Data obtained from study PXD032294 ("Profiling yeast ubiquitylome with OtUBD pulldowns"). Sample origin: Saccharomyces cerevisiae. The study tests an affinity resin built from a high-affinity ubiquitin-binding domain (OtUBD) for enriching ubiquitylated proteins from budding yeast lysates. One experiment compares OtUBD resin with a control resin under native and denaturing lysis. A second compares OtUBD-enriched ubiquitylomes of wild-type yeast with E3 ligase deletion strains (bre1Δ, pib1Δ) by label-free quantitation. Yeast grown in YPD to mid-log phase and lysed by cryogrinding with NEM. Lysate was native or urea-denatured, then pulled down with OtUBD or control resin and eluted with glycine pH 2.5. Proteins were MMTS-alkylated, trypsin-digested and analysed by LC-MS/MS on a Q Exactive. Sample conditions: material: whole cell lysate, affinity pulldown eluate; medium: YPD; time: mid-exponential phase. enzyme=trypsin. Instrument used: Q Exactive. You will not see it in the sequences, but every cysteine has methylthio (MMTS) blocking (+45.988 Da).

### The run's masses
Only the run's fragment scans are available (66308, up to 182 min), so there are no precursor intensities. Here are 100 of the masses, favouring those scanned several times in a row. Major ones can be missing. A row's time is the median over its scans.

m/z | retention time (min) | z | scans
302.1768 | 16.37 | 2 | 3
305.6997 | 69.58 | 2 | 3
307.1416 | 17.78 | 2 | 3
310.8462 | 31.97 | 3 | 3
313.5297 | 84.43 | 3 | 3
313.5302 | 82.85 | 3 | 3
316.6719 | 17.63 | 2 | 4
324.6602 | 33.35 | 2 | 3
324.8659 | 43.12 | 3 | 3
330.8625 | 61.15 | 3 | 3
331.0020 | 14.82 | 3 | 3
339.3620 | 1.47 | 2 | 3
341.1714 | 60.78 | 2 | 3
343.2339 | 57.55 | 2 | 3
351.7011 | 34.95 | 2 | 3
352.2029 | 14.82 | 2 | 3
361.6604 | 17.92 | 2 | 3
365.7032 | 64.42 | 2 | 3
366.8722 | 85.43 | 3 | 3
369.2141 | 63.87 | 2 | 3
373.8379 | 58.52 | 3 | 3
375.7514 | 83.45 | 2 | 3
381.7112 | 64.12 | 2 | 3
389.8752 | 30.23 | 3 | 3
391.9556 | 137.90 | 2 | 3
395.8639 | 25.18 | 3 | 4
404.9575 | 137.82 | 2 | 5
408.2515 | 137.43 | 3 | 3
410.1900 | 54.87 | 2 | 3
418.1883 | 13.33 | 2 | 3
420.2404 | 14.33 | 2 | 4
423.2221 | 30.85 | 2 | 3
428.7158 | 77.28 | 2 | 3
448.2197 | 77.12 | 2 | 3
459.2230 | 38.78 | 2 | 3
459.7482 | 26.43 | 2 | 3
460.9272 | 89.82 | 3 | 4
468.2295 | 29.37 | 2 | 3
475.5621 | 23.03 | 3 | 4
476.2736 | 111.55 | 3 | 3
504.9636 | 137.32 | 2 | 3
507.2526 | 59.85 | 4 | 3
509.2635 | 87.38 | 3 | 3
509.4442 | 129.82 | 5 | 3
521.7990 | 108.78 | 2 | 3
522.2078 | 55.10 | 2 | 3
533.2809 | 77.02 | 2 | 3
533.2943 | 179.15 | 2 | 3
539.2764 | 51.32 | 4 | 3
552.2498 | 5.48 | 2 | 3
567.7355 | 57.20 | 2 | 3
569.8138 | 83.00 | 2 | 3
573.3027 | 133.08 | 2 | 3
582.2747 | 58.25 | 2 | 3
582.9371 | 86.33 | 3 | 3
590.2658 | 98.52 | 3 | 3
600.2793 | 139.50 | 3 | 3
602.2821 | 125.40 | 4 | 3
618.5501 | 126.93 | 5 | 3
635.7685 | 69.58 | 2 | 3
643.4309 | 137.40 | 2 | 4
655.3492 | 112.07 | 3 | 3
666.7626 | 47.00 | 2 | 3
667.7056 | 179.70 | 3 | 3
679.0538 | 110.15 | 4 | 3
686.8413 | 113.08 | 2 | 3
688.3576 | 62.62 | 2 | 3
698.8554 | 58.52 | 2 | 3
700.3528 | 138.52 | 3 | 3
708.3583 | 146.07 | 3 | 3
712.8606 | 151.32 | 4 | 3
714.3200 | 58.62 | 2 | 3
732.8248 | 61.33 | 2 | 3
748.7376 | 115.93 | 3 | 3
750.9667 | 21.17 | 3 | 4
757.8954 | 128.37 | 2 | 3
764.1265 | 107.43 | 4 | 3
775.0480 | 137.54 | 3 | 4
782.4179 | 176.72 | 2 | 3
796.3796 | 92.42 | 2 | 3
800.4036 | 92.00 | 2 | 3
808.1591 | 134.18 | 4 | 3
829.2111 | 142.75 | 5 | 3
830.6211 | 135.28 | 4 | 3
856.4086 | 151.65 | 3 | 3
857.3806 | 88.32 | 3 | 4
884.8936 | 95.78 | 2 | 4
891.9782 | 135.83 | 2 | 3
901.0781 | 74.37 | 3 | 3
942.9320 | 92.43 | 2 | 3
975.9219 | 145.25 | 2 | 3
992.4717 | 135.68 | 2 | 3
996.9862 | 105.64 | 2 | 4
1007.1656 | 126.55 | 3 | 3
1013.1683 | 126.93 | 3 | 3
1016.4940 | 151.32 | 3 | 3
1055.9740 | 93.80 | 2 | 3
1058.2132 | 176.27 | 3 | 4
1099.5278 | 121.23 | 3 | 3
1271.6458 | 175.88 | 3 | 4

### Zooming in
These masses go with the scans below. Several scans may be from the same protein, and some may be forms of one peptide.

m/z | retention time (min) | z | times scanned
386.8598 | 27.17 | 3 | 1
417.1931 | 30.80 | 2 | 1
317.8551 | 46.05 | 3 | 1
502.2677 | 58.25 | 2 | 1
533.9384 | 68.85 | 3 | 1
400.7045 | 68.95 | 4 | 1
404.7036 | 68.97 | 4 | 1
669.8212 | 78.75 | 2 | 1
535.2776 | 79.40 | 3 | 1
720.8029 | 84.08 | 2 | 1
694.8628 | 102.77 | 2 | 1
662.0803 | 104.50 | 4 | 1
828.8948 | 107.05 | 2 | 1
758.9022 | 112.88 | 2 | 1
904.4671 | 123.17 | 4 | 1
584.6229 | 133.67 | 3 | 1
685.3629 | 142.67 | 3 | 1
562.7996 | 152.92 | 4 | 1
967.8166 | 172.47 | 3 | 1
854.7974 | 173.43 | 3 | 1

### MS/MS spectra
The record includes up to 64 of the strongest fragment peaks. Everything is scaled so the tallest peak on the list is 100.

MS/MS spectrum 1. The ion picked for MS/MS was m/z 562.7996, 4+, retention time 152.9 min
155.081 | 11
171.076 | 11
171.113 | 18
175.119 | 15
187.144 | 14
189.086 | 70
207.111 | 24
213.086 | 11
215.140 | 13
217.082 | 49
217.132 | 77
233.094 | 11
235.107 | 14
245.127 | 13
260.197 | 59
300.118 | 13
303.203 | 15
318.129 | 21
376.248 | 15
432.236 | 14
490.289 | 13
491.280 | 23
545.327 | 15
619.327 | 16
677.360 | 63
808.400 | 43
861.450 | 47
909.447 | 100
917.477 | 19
Annotated peaks: 171.11 [b2+]; 260.20 [y2+]; 490.29 [y4+]; 619.33 [y5+]; 861.45 [y7+]; 917.48 [y15++]
Plausible peptides:
  LGPFPKDEEFVKEIETELK [highly likely, 90%]
From: SAGA complex/transcription factor TFIID complex subunit TAF5 (TAF5, P38129)

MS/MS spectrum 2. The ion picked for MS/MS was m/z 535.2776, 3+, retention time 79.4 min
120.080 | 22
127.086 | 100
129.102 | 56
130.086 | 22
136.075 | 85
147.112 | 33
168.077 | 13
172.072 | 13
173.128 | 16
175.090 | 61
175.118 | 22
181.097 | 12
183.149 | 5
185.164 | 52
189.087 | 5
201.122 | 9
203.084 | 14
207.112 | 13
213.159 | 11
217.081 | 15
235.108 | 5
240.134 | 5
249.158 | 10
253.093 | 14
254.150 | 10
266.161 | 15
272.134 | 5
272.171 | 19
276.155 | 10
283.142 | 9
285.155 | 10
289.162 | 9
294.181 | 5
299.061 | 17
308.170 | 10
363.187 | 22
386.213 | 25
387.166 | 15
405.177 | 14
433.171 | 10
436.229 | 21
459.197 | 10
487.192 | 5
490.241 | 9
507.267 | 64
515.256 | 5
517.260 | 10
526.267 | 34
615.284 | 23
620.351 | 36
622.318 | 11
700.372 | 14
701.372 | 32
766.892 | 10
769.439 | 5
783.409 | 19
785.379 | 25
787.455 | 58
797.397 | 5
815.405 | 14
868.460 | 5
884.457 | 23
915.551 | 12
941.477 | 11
Annotated peaks: 120.08 [imm(F)]; 129.10 [y1-H2O+]; 130.09 [y1-NH3+]; 147.11 [y1+]; 175.09 [a2+]; 203.08 [b2+]; 276.16 [y2+]; 363.19 [y3+]; 487.19 [int. SFDH]; 701.37 [y12++]; 766.89 [y13++]; 769.44 [y7-H2O+]; 787.46 [y7+]; 915.55 [y8+]
Plausible peptides:
  AMSFDHKPTLLSEK [almost certain, 99%]
From: Protein phosphatase 2C homolog 3 (PTC3, P34221)

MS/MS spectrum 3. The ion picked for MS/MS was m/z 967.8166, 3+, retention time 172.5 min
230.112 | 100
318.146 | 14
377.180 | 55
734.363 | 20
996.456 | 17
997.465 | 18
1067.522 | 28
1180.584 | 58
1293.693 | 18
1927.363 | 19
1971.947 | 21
Annotated peaks: 230.11 [b2+]; 377.18 [b3+]; 996.46 [y8+]; 997.47 [y8+ 13C]; 1067.52 [y9+]; 1180.58 [y10+]; 1293.69 [y11+]
Plausible peptides:
  TQFISPEIENAYNTLLANFSDSWIK [about even, 60%]
From: Protein FMP27, mitochondrial (FMP27, Q06179), if the peptide is right

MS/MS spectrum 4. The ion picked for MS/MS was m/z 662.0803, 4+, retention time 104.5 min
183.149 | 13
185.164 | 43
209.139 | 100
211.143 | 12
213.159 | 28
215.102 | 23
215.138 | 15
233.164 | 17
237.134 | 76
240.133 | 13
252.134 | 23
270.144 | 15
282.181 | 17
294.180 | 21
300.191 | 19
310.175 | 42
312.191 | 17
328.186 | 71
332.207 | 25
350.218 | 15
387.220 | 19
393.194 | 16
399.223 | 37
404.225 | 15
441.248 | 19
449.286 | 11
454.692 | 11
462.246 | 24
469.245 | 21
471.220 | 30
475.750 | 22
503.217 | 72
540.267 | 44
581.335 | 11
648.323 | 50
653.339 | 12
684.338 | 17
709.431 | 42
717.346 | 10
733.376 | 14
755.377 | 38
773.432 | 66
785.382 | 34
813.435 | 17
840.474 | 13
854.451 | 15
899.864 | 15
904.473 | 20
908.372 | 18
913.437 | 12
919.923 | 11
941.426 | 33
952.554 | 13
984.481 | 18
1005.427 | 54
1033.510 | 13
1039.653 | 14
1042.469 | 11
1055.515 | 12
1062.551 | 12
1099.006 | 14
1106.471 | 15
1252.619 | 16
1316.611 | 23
Annotated peaks: 209.14 [a2+]; 237.13 [b2+]; 332.21 [b3-H2O+]; 350.22 [b3+]; 393.19 [y5++]; 449.29 [b4+]; 462.25 [y3+]; 648.32 [y4+]; 785.38 [y5+]; 913.44 [y6+]; 919.92 [y14++]; 984.48 [y7+]; 1055.52 [y8+]; 1099.01 [y18++]
Plausible peptides:
  HVIVTTGVGQHQM(ox)WAAQHWTWR [highly likely, 90%]
From: Acetolactate synthase catalytic subunit, mitochondrial (ILV2, P07342)

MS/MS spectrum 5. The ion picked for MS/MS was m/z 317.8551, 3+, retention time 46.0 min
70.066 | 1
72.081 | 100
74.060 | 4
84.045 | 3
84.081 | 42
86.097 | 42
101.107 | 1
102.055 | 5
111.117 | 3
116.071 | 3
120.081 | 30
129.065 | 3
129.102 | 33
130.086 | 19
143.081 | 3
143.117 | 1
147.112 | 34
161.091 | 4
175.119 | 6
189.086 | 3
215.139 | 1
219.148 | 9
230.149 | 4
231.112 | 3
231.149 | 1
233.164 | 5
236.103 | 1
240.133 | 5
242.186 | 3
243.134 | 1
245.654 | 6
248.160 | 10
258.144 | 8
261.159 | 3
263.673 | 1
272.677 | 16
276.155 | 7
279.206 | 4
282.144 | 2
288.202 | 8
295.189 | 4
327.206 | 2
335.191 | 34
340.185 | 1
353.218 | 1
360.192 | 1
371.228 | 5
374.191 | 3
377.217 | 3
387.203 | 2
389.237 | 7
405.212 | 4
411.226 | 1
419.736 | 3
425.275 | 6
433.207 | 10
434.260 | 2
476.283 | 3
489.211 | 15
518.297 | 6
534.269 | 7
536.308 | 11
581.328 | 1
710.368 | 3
Annotated peaks: 72.08 [imm(V)]; 74.06 [y1++]; 84.05 [imm(E-H2O)]; 84.08 [imm(K-NH3)]; 86.10 [imm(L/I)]; 101.11 [imm(K)]; 102.06 [imm(E)]; 116.07 [y2-NH3++]; 120.08 [imm(F)]; 129.10 [y1-H2O+]; 130.09 [y1-NH3+]; 147.11 [y1+]; 161.09 [int. ST-CO]; 189.09 [int. ST]; 230.15 [y2-H2O+]; 240.13 [int. KE-H2O]; 242.19 [b2+]; 248.16 [y2+]; 258.14 [int. KE]; 335.19 [y3+]; 353.22 [b3-H2O+]; 371.23 [b3+]; 387.20 [int. KEF-H2O]; 405.21 [int. KEF]; 411.23 [y7-NH3++]; 419.74 [y7++]; 434.26 [y4+]; 518.30 [b4+]; 581.33 [y5+]; 710.37 [y6+]
Plausible peptides:
  LKEFVSTK [almost certain, 99%]
From: Acetolactate synthase catalytic subunit, mitochondrial (ILV2, P07342)

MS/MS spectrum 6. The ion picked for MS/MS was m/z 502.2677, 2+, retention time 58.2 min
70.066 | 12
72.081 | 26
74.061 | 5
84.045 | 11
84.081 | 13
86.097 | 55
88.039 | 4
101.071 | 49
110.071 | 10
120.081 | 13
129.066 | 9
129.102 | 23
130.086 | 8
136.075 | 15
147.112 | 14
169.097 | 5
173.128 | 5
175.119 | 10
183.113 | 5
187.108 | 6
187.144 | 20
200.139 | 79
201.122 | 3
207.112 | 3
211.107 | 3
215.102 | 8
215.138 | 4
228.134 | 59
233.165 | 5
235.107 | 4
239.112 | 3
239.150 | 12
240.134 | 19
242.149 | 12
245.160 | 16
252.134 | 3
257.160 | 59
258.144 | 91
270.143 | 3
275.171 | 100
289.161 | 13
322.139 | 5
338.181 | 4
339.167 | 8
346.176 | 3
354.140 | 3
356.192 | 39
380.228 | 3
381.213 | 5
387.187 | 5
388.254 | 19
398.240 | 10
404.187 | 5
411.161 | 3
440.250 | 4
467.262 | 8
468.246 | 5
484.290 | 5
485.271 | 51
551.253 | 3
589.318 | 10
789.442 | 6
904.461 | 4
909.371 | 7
Annotated peaks: 72.08 [imm(V)]; 84.05 [imm(E-H2O)]; 84.08 [imm(K-NH3)]; 86.10 [imm(L/I)]; 88.04 [imm(D)]; 129.10 [y1-H2O+]; 130.09 [y1-NH3+]; 147.11 [y1+]; 187.11 [a2+]; 215.10 [b2+]; 258.14 [y2-H2O+]; 387.19 [y3-H2O+]; 468.25 [b5-H2O+]; 589.32 [y5+]; 789.44 [y7+]; 904.46 [y8+]
Plausible peptides:
  VDSIAIEEK [almost certain, 99%]
From: Protein FMP27, mitochondrial (FMP27, Q06179)

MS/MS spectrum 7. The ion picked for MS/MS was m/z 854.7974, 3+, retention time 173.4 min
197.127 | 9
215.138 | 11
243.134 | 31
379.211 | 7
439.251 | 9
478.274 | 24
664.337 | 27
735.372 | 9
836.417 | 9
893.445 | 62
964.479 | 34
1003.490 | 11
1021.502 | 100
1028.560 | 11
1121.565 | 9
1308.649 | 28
Annotated peaks: 215.14 [a2+]; 243.13 [b2+]; 379.21 [y3+]; 439.25 [b4-H2O+]; 478.27 [y4+]; 664.34 [y6+]; 735.37 [y7+]; 836.42 [y8+]; 893.45 [y9+]; 964.48 [y10+]; 1003.49 [y11-H2O+]; 1021.50 [y11+]; 1028.56 [b11+]; 1308.65 [y14+]
Plausible peptides:
  ELITAATSLGALITSVGAGTAADVFGR [highly likely, 90%]
From: Myo-inositol transporter 2 (ITR2, P30606)

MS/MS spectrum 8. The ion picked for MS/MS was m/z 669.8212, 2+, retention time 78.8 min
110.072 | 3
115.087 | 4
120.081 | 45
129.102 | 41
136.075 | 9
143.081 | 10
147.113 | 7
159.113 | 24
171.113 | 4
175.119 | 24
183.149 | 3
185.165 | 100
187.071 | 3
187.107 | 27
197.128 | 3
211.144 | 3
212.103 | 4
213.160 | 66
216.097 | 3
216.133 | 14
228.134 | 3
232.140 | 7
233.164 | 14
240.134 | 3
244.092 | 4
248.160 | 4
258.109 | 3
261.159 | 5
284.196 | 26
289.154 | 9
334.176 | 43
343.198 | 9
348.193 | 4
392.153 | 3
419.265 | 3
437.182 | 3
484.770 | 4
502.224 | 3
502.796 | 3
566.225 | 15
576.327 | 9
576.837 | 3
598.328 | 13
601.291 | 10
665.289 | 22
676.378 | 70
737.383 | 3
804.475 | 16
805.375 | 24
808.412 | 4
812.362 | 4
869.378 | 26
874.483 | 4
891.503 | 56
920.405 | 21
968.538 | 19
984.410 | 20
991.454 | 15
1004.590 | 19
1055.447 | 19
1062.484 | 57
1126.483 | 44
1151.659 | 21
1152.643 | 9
Annotated peaks: 120.08 [imm(F)]; 175.12 [y1+]; 185.17 [a2+]; 213.16 [b2+]; 244.09 [int. ADG]; 258.11 [int. AAD]; 284.20 [b3+]; 437.18 [y3+]; 502.22 [y4-CH4SO+]; 566.23 [y4+]; 601.29 [y5-CH4SO+]; 665.29 [y5+]; 812.36 [y6+]; 869.38 [y7+]; 920.41 [y8-CH4SO+]; 984.41 [y8+]; 991.45 [y9-CH4SO+]; 1055.45 [y9+]; 1062.48 [y10-CH4SO+]; 1126.48 [y10+]
Plausible peptides:
  IVAADGFVEM(ox)DR [almost certain, 99%]
From: Protein phosphatase 2C homolog 3 (PTC3, P34221) (or a close relative)

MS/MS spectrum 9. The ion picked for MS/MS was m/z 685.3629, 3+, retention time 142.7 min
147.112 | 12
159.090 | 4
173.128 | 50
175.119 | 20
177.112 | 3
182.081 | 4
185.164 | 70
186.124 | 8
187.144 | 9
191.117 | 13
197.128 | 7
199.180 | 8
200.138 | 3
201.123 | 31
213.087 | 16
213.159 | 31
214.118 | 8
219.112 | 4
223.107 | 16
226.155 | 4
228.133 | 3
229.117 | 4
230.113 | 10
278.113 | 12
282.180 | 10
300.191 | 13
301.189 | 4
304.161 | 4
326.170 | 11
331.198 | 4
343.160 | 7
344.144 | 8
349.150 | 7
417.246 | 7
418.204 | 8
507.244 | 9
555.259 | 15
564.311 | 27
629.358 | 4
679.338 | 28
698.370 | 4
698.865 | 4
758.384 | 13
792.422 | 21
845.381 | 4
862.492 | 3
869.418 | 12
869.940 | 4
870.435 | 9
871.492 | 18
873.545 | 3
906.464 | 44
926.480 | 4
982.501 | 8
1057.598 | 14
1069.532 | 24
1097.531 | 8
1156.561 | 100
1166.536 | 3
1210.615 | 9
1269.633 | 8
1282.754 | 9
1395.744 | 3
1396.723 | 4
Annotated peaks: 173.13 [a2+]; 175.12 [y1+]; 201.12 [b2+]; 304.16 [y2+]; 344.14 [int. LDD]; 418.20 [y3+]; 555.26 [y4+]; 698.37 [y12++]; 698.87 [y12++ 13C]; 869.42 [y7+]; 869.94 [y15++]; 870.44 [y15++ 13C]; 926.48 [y16++]; 982.50 [y8+]; 1097.53 [y9+]; 1210.62 [y10+]
Plausible peptides:
  SLLDDIGKLDLSNIHNER as its M+2 isotope [almost certain, 99%]
From: Protein FMP27, mitochondrial (FMP27, Q06179)

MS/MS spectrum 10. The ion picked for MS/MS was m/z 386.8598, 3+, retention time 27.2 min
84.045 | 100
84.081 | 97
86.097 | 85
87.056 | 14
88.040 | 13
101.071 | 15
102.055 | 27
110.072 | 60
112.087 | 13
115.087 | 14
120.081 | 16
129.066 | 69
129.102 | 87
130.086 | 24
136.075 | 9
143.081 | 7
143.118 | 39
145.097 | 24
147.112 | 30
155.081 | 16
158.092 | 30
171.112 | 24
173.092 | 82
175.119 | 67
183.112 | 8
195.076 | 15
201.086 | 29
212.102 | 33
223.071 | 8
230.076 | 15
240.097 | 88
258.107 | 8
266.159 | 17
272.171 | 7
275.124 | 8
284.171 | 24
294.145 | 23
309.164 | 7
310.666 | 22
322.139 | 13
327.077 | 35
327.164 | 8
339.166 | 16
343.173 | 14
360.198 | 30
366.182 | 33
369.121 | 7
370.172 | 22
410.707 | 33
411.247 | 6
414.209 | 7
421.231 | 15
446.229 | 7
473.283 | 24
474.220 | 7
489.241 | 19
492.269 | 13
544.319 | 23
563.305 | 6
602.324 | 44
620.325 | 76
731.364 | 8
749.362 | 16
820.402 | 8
Annotated peaks: 84.05 [a1+]; 84.08 [imm(K-NH3)]; 101.07 [imm(Q)]; 102.06 [imm(E)]; 110.07 [imm(H)]; 129.10 [y1-H2O+]; 130.09 [y1-NH3+]; 147.11 [y1+]; 212.10 [a2+]; 223.07 [b2-NH3+]; 240.10 [b2+]; 258.11 [int. AEG]; 266.16 [y2-H2O+]; 284.17 [y2+]; 310.67 [y6++]; 322.14 [b3-NH3+]; 339.17 [b3+]; 366.18 [y7-H2O++]; 410.71 [y8++]; 421.23 [y3+]; 492.27 [y4+]; 563.31 [y5+]; 620.33 [y6+]; 731.36 [y7-H2O+]; 749.36 [y7+]; 820.40 [y8+]
Plausible peptides:
  (pyro)-QQVAEGAAHHK [almost certain, 99%]
From: Myo-inositol transporter 2 (ITR2, P30606)

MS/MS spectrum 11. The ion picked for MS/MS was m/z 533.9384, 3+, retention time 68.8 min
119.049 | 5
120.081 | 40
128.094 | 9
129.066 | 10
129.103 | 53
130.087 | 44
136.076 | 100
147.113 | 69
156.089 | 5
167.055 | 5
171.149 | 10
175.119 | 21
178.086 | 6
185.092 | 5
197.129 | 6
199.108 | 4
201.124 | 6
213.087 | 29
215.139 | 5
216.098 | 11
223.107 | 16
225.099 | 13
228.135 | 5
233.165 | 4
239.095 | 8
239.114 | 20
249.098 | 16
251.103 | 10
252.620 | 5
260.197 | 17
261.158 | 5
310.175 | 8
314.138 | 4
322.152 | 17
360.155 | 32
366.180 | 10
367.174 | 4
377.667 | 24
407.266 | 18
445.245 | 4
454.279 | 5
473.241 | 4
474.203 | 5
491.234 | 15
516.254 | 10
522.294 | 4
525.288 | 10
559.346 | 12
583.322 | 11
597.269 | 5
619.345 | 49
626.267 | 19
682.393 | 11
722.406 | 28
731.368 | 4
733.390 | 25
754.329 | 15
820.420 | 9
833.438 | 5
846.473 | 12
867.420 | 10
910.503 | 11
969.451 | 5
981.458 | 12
Annotated peaks: 120.08 [imm(F)]; 129.10 [y1-H2O+]; 130.09 [y1-NH3+]; 136.08 [imm(Y)]; 147.11 [y1+]; 185.09 [int. PD-CO]; 213.09 [int. PD]; 223.11 [a2+]; 225.10 [int. SH]; 228.14 [int. LN]; 233.17 [int. FI-CO]; 239.11 [int. HT]; 251.10 [b2+]; 260.20 [y2+]; 261.16 [int. FI]; 310.18 [y5++]; 360.16 [int. PDF]; 367.17 [int. THQ]; 377.67 [b6++]; 407.27 [y3+]; 473.24 [int. PDFI]; 474.20 [int. NPDF]; 491.23 [b8++]; 522.29 [y4+]; 597.27 [b10++]; 619.35 [y5+]; 626.27 [b5+]; 733.39 [y6+]; 754.33 [b6+]; 846.47 [y7+]; 867.42 [b7+]; 981.46 [b8+]
Plausible peptides:
  YSHTHQLNPDFIK [highly likely, 90%]
From: Acetolactate synthase catalytic subunit, mitochondrial (ILV2, P07342)

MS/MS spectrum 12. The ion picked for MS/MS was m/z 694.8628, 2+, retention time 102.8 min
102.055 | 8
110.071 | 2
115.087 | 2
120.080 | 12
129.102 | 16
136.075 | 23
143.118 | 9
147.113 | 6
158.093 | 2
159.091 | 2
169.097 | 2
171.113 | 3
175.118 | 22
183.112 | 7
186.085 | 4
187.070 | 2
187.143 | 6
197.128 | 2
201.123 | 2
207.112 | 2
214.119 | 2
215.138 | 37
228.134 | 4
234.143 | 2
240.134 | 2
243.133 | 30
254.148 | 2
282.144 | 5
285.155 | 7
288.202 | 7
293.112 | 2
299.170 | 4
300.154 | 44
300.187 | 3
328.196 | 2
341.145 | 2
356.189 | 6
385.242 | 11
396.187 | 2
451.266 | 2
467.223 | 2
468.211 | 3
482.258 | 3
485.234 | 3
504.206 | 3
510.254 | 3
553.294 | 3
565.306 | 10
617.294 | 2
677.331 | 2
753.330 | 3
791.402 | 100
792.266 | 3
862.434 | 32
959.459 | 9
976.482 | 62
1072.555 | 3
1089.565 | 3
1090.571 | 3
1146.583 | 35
Annotated peaks: 102.06 [imm(E)]; 136.08 [imm(Y)]; 143.12 [int. GL-CO]; 158.09 [y1-NH3+]; 169.10 [int. AP]; 171.11 [int. GL]; 175.12 [y1+]; 186.09 [int. NA]; 187.07 [int. EG]; 215.14 [a2+]; 228.13 [int. LN]; 243.13 [b2+]; 282.14 [b3-H2O+]; 285.16 [int. GLN]; 288.20 [y2+]; 299.17 [int. LNA]; 300.15 [b3+]; 341.15 [int. PEN]; 356.19 [int. GLNA]; 451.27 [y3+]; 504.21 [int. PENY]; 510.25 [b5-NH3+]; 565.31 [y4+]; 617.29 [int. PENYI]; 791.40 [y6+]; 862.43 [y7+]; 959.46 [y8-NH3+]; 976.48 [y8+]; 1089.57 [y9+]; 1090.57 [y9+ 13C]; 1146.58 [y10+]
Plausible peptides:
  LEGLNAPENYIR [almost certain, 99%]
From: SAGA complex/transcription factor TFIID complex subunit TAF5 (TAF5, P38129)

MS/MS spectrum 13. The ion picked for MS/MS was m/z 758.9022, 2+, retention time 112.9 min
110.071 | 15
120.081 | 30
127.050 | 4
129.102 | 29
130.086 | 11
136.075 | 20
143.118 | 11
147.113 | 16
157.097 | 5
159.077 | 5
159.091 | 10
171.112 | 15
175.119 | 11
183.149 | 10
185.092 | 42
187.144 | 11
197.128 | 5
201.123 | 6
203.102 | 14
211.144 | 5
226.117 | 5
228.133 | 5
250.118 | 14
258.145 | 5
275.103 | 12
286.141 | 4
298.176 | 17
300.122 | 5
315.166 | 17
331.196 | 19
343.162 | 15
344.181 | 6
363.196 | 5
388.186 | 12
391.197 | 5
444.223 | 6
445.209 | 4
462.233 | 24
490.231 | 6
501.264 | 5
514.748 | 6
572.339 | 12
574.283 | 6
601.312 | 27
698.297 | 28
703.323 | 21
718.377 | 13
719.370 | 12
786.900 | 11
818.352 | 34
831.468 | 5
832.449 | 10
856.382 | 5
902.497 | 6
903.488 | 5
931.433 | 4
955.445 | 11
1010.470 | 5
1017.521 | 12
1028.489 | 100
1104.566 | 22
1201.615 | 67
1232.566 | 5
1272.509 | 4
Annotated peaks: 175.12 [y1+]; 185.09 [b2-H2O+]; 203.10 [b2+]; 298.18 [b3-H2O+]; 363.20 [y3+]; 601.31 [y11++]; 719.37 [y6+]; 832.45 [y7+]; 903.49 [y8+]; 1017.52 [y9+]; 1104.57 [y10+]; 1201.62 [y11+]
Plausible peptides:
  TTLPSNALN(deam)QLTSR [about even, 55%]
  TTLPSN(deam)ALNQLTSR [less likely, 25%]
  TTLPSNALNQ(deam)LTSR [less likely, 10%]
Positional isomers that this scan does not fully resolve.
From: Acetolactate synthase catalytic subunit, mitochondrial (ILV2, P07342)

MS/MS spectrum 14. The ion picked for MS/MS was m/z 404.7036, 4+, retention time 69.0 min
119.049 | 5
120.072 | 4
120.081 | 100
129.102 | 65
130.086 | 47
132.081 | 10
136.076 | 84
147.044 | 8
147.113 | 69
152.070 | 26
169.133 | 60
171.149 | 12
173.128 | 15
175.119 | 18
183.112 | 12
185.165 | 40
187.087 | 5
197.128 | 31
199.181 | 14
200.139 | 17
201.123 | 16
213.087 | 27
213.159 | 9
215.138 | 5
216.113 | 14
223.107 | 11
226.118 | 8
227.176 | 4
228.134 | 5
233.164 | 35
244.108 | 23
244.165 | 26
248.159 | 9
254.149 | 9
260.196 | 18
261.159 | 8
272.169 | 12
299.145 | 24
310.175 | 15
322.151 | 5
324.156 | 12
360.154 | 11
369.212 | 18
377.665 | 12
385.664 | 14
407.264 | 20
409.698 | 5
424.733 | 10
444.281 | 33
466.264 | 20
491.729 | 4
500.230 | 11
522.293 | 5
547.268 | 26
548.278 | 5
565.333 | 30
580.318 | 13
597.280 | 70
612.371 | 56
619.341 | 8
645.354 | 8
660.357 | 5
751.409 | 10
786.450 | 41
Annotated peaks: 120.08 [imm(F)]; 129.10 [y1-H2O+]; 130.09 [y1-NH3+]; 136.08 [imm(Y)]; 147.11 [y1+]; 223.11 [a2+]; 260.20 [y2+]; 310.18 [y5++]; 360.15 [int. PDF]; 385.66 [b6++]; 407.26 [y3+]; 522.29 [y4+]; 619.34 [y5+]
Plausible peptides:
  YSHTH(ox)QLNPDFIK [less likely, 35%]
  YSH(ox)THQLNPDFIK [less likely, 35%]
Positional isomers that this scan does not fully resolve.
From: Acetolactate synthase catalytic subunit, mitochondrial (ILV2, P07342), if the peptide is right

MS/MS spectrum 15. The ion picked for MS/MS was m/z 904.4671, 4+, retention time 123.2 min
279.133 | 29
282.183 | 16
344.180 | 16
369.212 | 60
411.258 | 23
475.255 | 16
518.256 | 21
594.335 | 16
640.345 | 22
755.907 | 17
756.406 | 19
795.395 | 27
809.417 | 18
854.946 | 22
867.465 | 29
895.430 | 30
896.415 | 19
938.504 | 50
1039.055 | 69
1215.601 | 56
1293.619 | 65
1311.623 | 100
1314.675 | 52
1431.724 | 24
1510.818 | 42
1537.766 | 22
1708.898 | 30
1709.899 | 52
Annotated peaks: 282.18 [int. PLA]; 369.21 [int. PLAS]; 640.35 [y6+]; 755.91 [y14++]; 756.41 [y14++ 13C]; 854.95 [y16++]; 867.47 [y8+]; 938.50 [y9+]; 1039.06 [y20++]; 1215.60 [y11+]; 1293.62 [b13-H2O+]; 1311.62 [b13+]; 1314.68 [y12+]; 1510.82 [y14+]; 1537.77 [b30++]; 1708.90 [y16+]; 1709.90 [y16+ 13C]
Plausible peptides:
  NSPAFPTHSASITPQPLASPTPVVNYANITSAHPK as its M+2 isotope [highly likely, 90%]
From: Chromatin structure-remodeling complex subunit RSC1 (RSC1, P53236)

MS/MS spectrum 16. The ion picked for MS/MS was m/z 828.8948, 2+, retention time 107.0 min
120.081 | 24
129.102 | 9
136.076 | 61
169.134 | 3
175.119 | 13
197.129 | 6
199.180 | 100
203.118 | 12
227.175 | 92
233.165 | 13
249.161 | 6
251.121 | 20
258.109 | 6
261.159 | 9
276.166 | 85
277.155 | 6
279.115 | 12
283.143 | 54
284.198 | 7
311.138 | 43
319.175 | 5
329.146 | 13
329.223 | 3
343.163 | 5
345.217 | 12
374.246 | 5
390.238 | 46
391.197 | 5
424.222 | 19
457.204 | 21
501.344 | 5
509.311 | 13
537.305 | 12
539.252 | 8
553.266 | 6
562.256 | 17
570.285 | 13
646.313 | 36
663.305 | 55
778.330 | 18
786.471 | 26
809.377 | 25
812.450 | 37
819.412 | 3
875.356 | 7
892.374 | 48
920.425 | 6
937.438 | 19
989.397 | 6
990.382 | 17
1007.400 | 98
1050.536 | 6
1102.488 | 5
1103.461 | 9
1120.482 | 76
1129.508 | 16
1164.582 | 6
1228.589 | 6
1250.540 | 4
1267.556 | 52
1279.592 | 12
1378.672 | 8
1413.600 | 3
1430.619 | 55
Annotated peaks: 120.08 [imm(F)]; 136.08 [imm(Y)]; 175.12 [y1+]; 199.18 [a2+]; 227.18 [b2+]; 233.17 [int. FI-CO]; 249.16 [int. IY-CO]; 261.16 [int. FI]; 276.17 [y2+]; 277.16 [int. IY]; 283.14 [int. YF-CO]; 311.14 [int. YF]; 343.16 [int. IDN]; 390.24 [b3+]; 391.20 [y3+]; 424.22 [int. IYF]; 509.31 [a4+]; 537.31 [b4+]; 539.25 [int. YFID]; 562.26 [y5+]; 663.31 [y6+]; 778.33 [y7+]; 892.37 [y8+]; 989.40 [y9-H2O+]; 990.38 [y9-NH3+]; 1007.40 [y9+]; 1103.46 [y10-NH3+]; 1120.48 [y10+]; 1267.56 [y11+]; 1413.60 [y12-NH3+]; 1430.62 [y12+]
Plausible peptides:
  IIYFIDNDTGNDTR [almost certain, 99%]
From: Uncharacterized protein YDR476C (YDR476C, Q03362)

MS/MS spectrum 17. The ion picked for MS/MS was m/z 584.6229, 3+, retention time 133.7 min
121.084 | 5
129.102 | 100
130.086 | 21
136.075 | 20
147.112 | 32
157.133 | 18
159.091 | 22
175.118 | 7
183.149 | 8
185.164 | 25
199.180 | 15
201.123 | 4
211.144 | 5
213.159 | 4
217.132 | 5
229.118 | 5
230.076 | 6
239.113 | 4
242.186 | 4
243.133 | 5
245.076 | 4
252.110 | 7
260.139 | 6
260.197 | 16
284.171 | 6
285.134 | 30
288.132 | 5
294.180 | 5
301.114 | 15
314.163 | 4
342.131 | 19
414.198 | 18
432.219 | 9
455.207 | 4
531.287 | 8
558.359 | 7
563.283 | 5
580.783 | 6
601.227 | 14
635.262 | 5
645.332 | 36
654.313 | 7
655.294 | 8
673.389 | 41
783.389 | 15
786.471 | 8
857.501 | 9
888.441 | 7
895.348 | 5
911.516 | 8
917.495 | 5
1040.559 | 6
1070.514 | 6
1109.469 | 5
Annotated peaks: 129.10 [y1-H2O+]; 130.09 [y1-NH3+]; 147.11 [y1+]; 242.19 [y2-H2O+]; 260.20 [y2+]; 301.11 [b5-H2O++]; 414.20 [int. AIDN]; 558.36 [y5+]; 601.23 [b5-H2O+]; 673.39 [y6+]; 786.47 [y7+]; 857.50 [y8+]; 895.35 [b7+]
Plausible peptides:
  EMKDDFEAIDNAILK [highly likely, 90%]
From: Protein FMP27, mitochondrial (FMP27, Q06179)

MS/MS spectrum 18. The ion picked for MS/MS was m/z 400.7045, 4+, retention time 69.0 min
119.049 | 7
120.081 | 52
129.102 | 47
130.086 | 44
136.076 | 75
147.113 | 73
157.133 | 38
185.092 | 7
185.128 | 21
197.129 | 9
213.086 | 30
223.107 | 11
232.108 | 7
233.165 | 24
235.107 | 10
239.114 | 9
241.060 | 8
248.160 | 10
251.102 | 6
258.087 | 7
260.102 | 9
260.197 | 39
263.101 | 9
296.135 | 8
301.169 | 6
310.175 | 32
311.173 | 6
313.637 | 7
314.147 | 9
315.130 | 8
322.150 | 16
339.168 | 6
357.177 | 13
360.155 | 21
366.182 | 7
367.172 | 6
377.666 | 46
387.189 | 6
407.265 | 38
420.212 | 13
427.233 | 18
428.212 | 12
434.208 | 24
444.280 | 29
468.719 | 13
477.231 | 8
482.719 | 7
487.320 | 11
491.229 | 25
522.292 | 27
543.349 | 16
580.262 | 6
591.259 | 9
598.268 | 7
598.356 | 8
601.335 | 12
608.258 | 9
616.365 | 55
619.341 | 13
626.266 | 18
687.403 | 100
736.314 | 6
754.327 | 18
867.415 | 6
The same neutral mass as scan 11, in a different charge state and at about the same time. Shared peaks include that scan's b7+, b8++, y1+, y2+, y3+, y4+, y5+ and y5++.
Annotated peaks: 120.08 [imm(F)]; 129.10 [y1-H2O+]; 130.09 [y1-NH3+]; 136.08 [imm(Y)]; 147.11 [y1+]; 185.09 [int. PD-CO]; 213.09 [int. PD]; 223.11 [a2+]; 235.11 [int. DF-CO]; 239.11 [int. HT]; 251.10 [b2+]; 260.20 [y2+]; 263.10 [int. DF]; 301.17 [y5-H2O++]; 310.18 [y5++]; 313.64 [b5++]; 360.16 [int. PDF]; 367.17 [int. THQ]; 377.67 [b6++]; 407.27 [y3+]; 434.21 [b7++]; 482.72 [b8-NH3++]; 491.23 [b8++]; 522.29 [y4+]; 598.27 [a5+]; 601.34 [y5-H2O+]; 608.26 [b5-H2O+]; 619.34 [y5+]; 626.27 [b5+]; 736.31 [b6-H2O+]; 754.33 [b6+]; 867.42 [b7+]
Plausible peptides:
  YSHTHQLNPDFIK [almost certain, 99%]
From: Acetolactate synthase catalytic subunit, mitochondrial (ILV2, P07342)

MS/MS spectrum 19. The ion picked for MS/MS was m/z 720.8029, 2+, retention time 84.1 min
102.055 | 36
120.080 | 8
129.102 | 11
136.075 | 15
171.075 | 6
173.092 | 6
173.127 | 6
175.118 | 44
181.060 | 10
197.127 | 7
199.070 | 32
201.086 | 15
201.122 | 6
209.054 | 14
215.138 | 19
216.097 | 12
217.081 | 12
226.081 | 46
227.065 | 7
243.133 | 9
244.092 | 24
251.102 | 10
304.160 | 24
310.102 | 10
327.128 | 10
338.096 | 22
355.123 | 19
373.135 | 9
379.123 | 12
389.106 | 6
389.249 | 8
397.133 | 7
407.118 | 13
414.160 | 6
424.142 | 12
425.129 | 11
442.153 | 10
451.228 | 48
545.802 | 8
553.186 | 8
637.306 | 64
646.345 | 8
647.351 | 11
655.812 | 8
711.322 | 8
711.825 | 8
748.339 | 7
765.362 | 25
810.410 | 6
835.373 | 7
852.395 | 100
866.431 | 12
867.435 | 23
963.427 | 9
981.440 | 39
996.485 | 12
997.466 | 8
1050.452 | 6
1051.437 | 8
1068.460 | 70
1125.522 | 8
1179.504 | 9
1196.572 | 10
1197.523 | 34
Annotated peaks: 102.06 [a1+]; 120.08 [imm(F)]; 175.12 [y1+]; 199.07 [int. ES-H2O]; 216.10 [a2+]; 217.08 [int. ES]; 226.08 [b2-H2O+]; 227.07 [b2-NH3+]; 244.09 [b2+]; 304.16 [y2+]; 355.12 [b3-H2O+]; 373.14 [b3+]; 442.15 [b4-H2O+]; 451.23 [y3+]; 637.31 [y4+]; 748.34 [y5-NH3+]; 765.36 [y5+]; 835.37 [y6-NH3+]; 852.40 [y6+]; 963.43 [y7-H2O+]; 981.44 [y7+]; 1050.45 [y8-H2O+]; 1051.44 [y8-NH3+]; 1068.46 [y8+]; 1179.50 [y9-H2O+]
Plausible peptides:
  ENESESQWFER [almost certain, 99%]
From: Protein phosphatase 2C homolog 3 (PTC3, P34221)

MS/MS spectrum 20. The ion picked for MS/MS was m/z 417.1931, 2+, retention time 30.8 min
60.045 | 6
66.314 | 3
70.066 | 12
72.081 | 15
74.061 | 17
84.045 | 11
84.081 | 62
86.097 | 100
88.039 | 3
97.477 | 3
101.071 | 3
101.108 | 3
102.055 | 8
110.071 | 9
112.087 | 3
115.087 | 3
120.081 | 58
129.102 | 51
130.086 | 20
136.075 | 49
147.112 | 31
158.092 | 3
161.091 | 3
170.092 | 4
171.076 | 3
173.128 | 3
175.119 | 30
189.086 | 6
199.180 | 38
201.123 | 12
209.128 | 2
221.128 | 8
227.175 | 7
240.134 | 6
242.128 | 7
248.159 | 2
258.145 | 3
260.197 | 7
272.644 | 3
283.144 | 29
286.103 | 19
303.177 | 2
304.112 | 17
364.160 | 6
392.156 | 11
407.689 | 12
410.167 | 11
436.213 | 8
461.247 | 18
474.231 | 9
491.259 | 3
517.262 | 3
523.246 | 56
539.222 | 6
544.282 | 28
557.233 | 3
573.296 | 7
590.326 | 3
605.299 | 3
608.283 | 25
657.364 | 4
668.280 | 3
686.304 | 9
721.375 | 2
Annotated peaks: 60.05 [imm(S)]; 112.09 [imm(R-NH3)]; 120.08 [imm(F)]; 136.08 [imm(Y)]; 158.09 [y1-NH3+]; 175.12 [y1+]; 283.14 [a2+]; 436.21 [y4+]; 523.25 [y5+]; 686.30 [y6+]
Plausible peptides:
  FYSSSSR [highly likely, 95%]
From: Acetolactate synthase catalytic subunit, mitochondrial (ILV2, P07342)

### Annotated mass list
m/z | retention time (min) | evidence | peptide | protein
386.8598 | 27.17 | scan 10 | (pyro)-QQVAEGAAHHK | ITR2
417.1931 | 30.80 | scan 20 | FYSSSSR | ILV2
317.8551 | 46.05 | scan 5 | LKEFVSTK | ILV2
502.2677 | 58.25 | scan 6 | VDSIAIEEK | FMP27
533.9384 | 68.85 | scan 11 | YSHTHQLNPDFIK | ILV2
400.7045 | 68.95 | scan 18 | YSHTHQLNPDFIK | ILV2
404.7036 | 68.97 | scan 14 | YSHTH(ox)QLNPDFIK (only a guess) | ILV2, if the peptide is right
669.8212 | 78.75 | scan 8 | IVAADGFVEM(ox)DR | PTC3 (or a close relative)
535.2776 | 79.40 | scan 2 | AMSFDHKPTLLSEK | PTC3
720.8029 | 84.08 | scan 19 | ENESESQWFER | PTC3
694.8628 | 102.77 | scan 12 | LEGLNAPENYIR | TAF5
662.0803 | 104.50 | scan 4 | HVIVTTGVGQHQM(ox)WAAQHWTWR | ILV2
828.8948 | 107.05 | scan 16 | IIYFIDNDTGNDTR | YDR476C
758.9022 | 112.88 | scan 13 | TTLPSNALN(deam)QLTSR (site uncertain) | ILV2
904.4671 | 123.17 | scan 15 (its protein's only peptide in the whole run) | NSPAFPTHSASITPQPLASPTPVVNYANITSAHPK as its M+2 isotope | RSC1 (rests on one peptide)
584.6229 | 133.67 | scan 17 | EMKDDFEAIDNAILK | FMP27
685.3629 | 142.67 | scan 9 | SLLDDIGKLDLSNIHNER as its M+2 isotope | FMP27
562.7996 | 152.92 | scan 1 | LGPFPKDEEFVKEIETELK | TAF5
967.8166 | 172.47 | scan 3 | TQFISPEIENAYNTLLANFSDSWIK (uncertain) | FMP27, if the peptide is right
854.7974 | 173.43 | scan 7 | ELITAATSLGALITSVGAGTAADVFGR | ITR2

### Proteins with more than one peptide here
- Scans 1 and 12: 2 peptides of SAGA complex/transcription factor TFIID complex subunit TAF5 (TAF5, P38129). These scans cover residues 143-154 and 319-337 of its 798 residues.
- Scans 2, 8 and 19: 3 peptides of Protein phosphatase 2C homolog 3 (PTC3, P34221). These scans cover residues 154-167, 170-181 and 296-306 of its 468 residues. 1 of the peptides could also come from a close relative.
- Scans 4, 5, 11, 13, 18 and 20: 5 peptides of Acetolactate synthase catalytic subunit, mitochondrial (ILV2, P07342). These scans cover residues 36-42, 266-279, 490-511, 595-607 and 629-636 of its 687 residues. Scan 14 may belong here too.
- Scans 6, 9 and 17: 3 peptides of Protein FMP27, mitochondrial (FMP27, Q06179). These scans cover residues 551-559, 1111-1125 and 2298-2315 of its 2628 residues. Scan 3 may belong here too.
- Scans 7 and 10: 2 peptides of Myo-inositol transporter 2 (ITR2, P30606). These scans cover residues 152-178 and 587-597 of its 609 residues.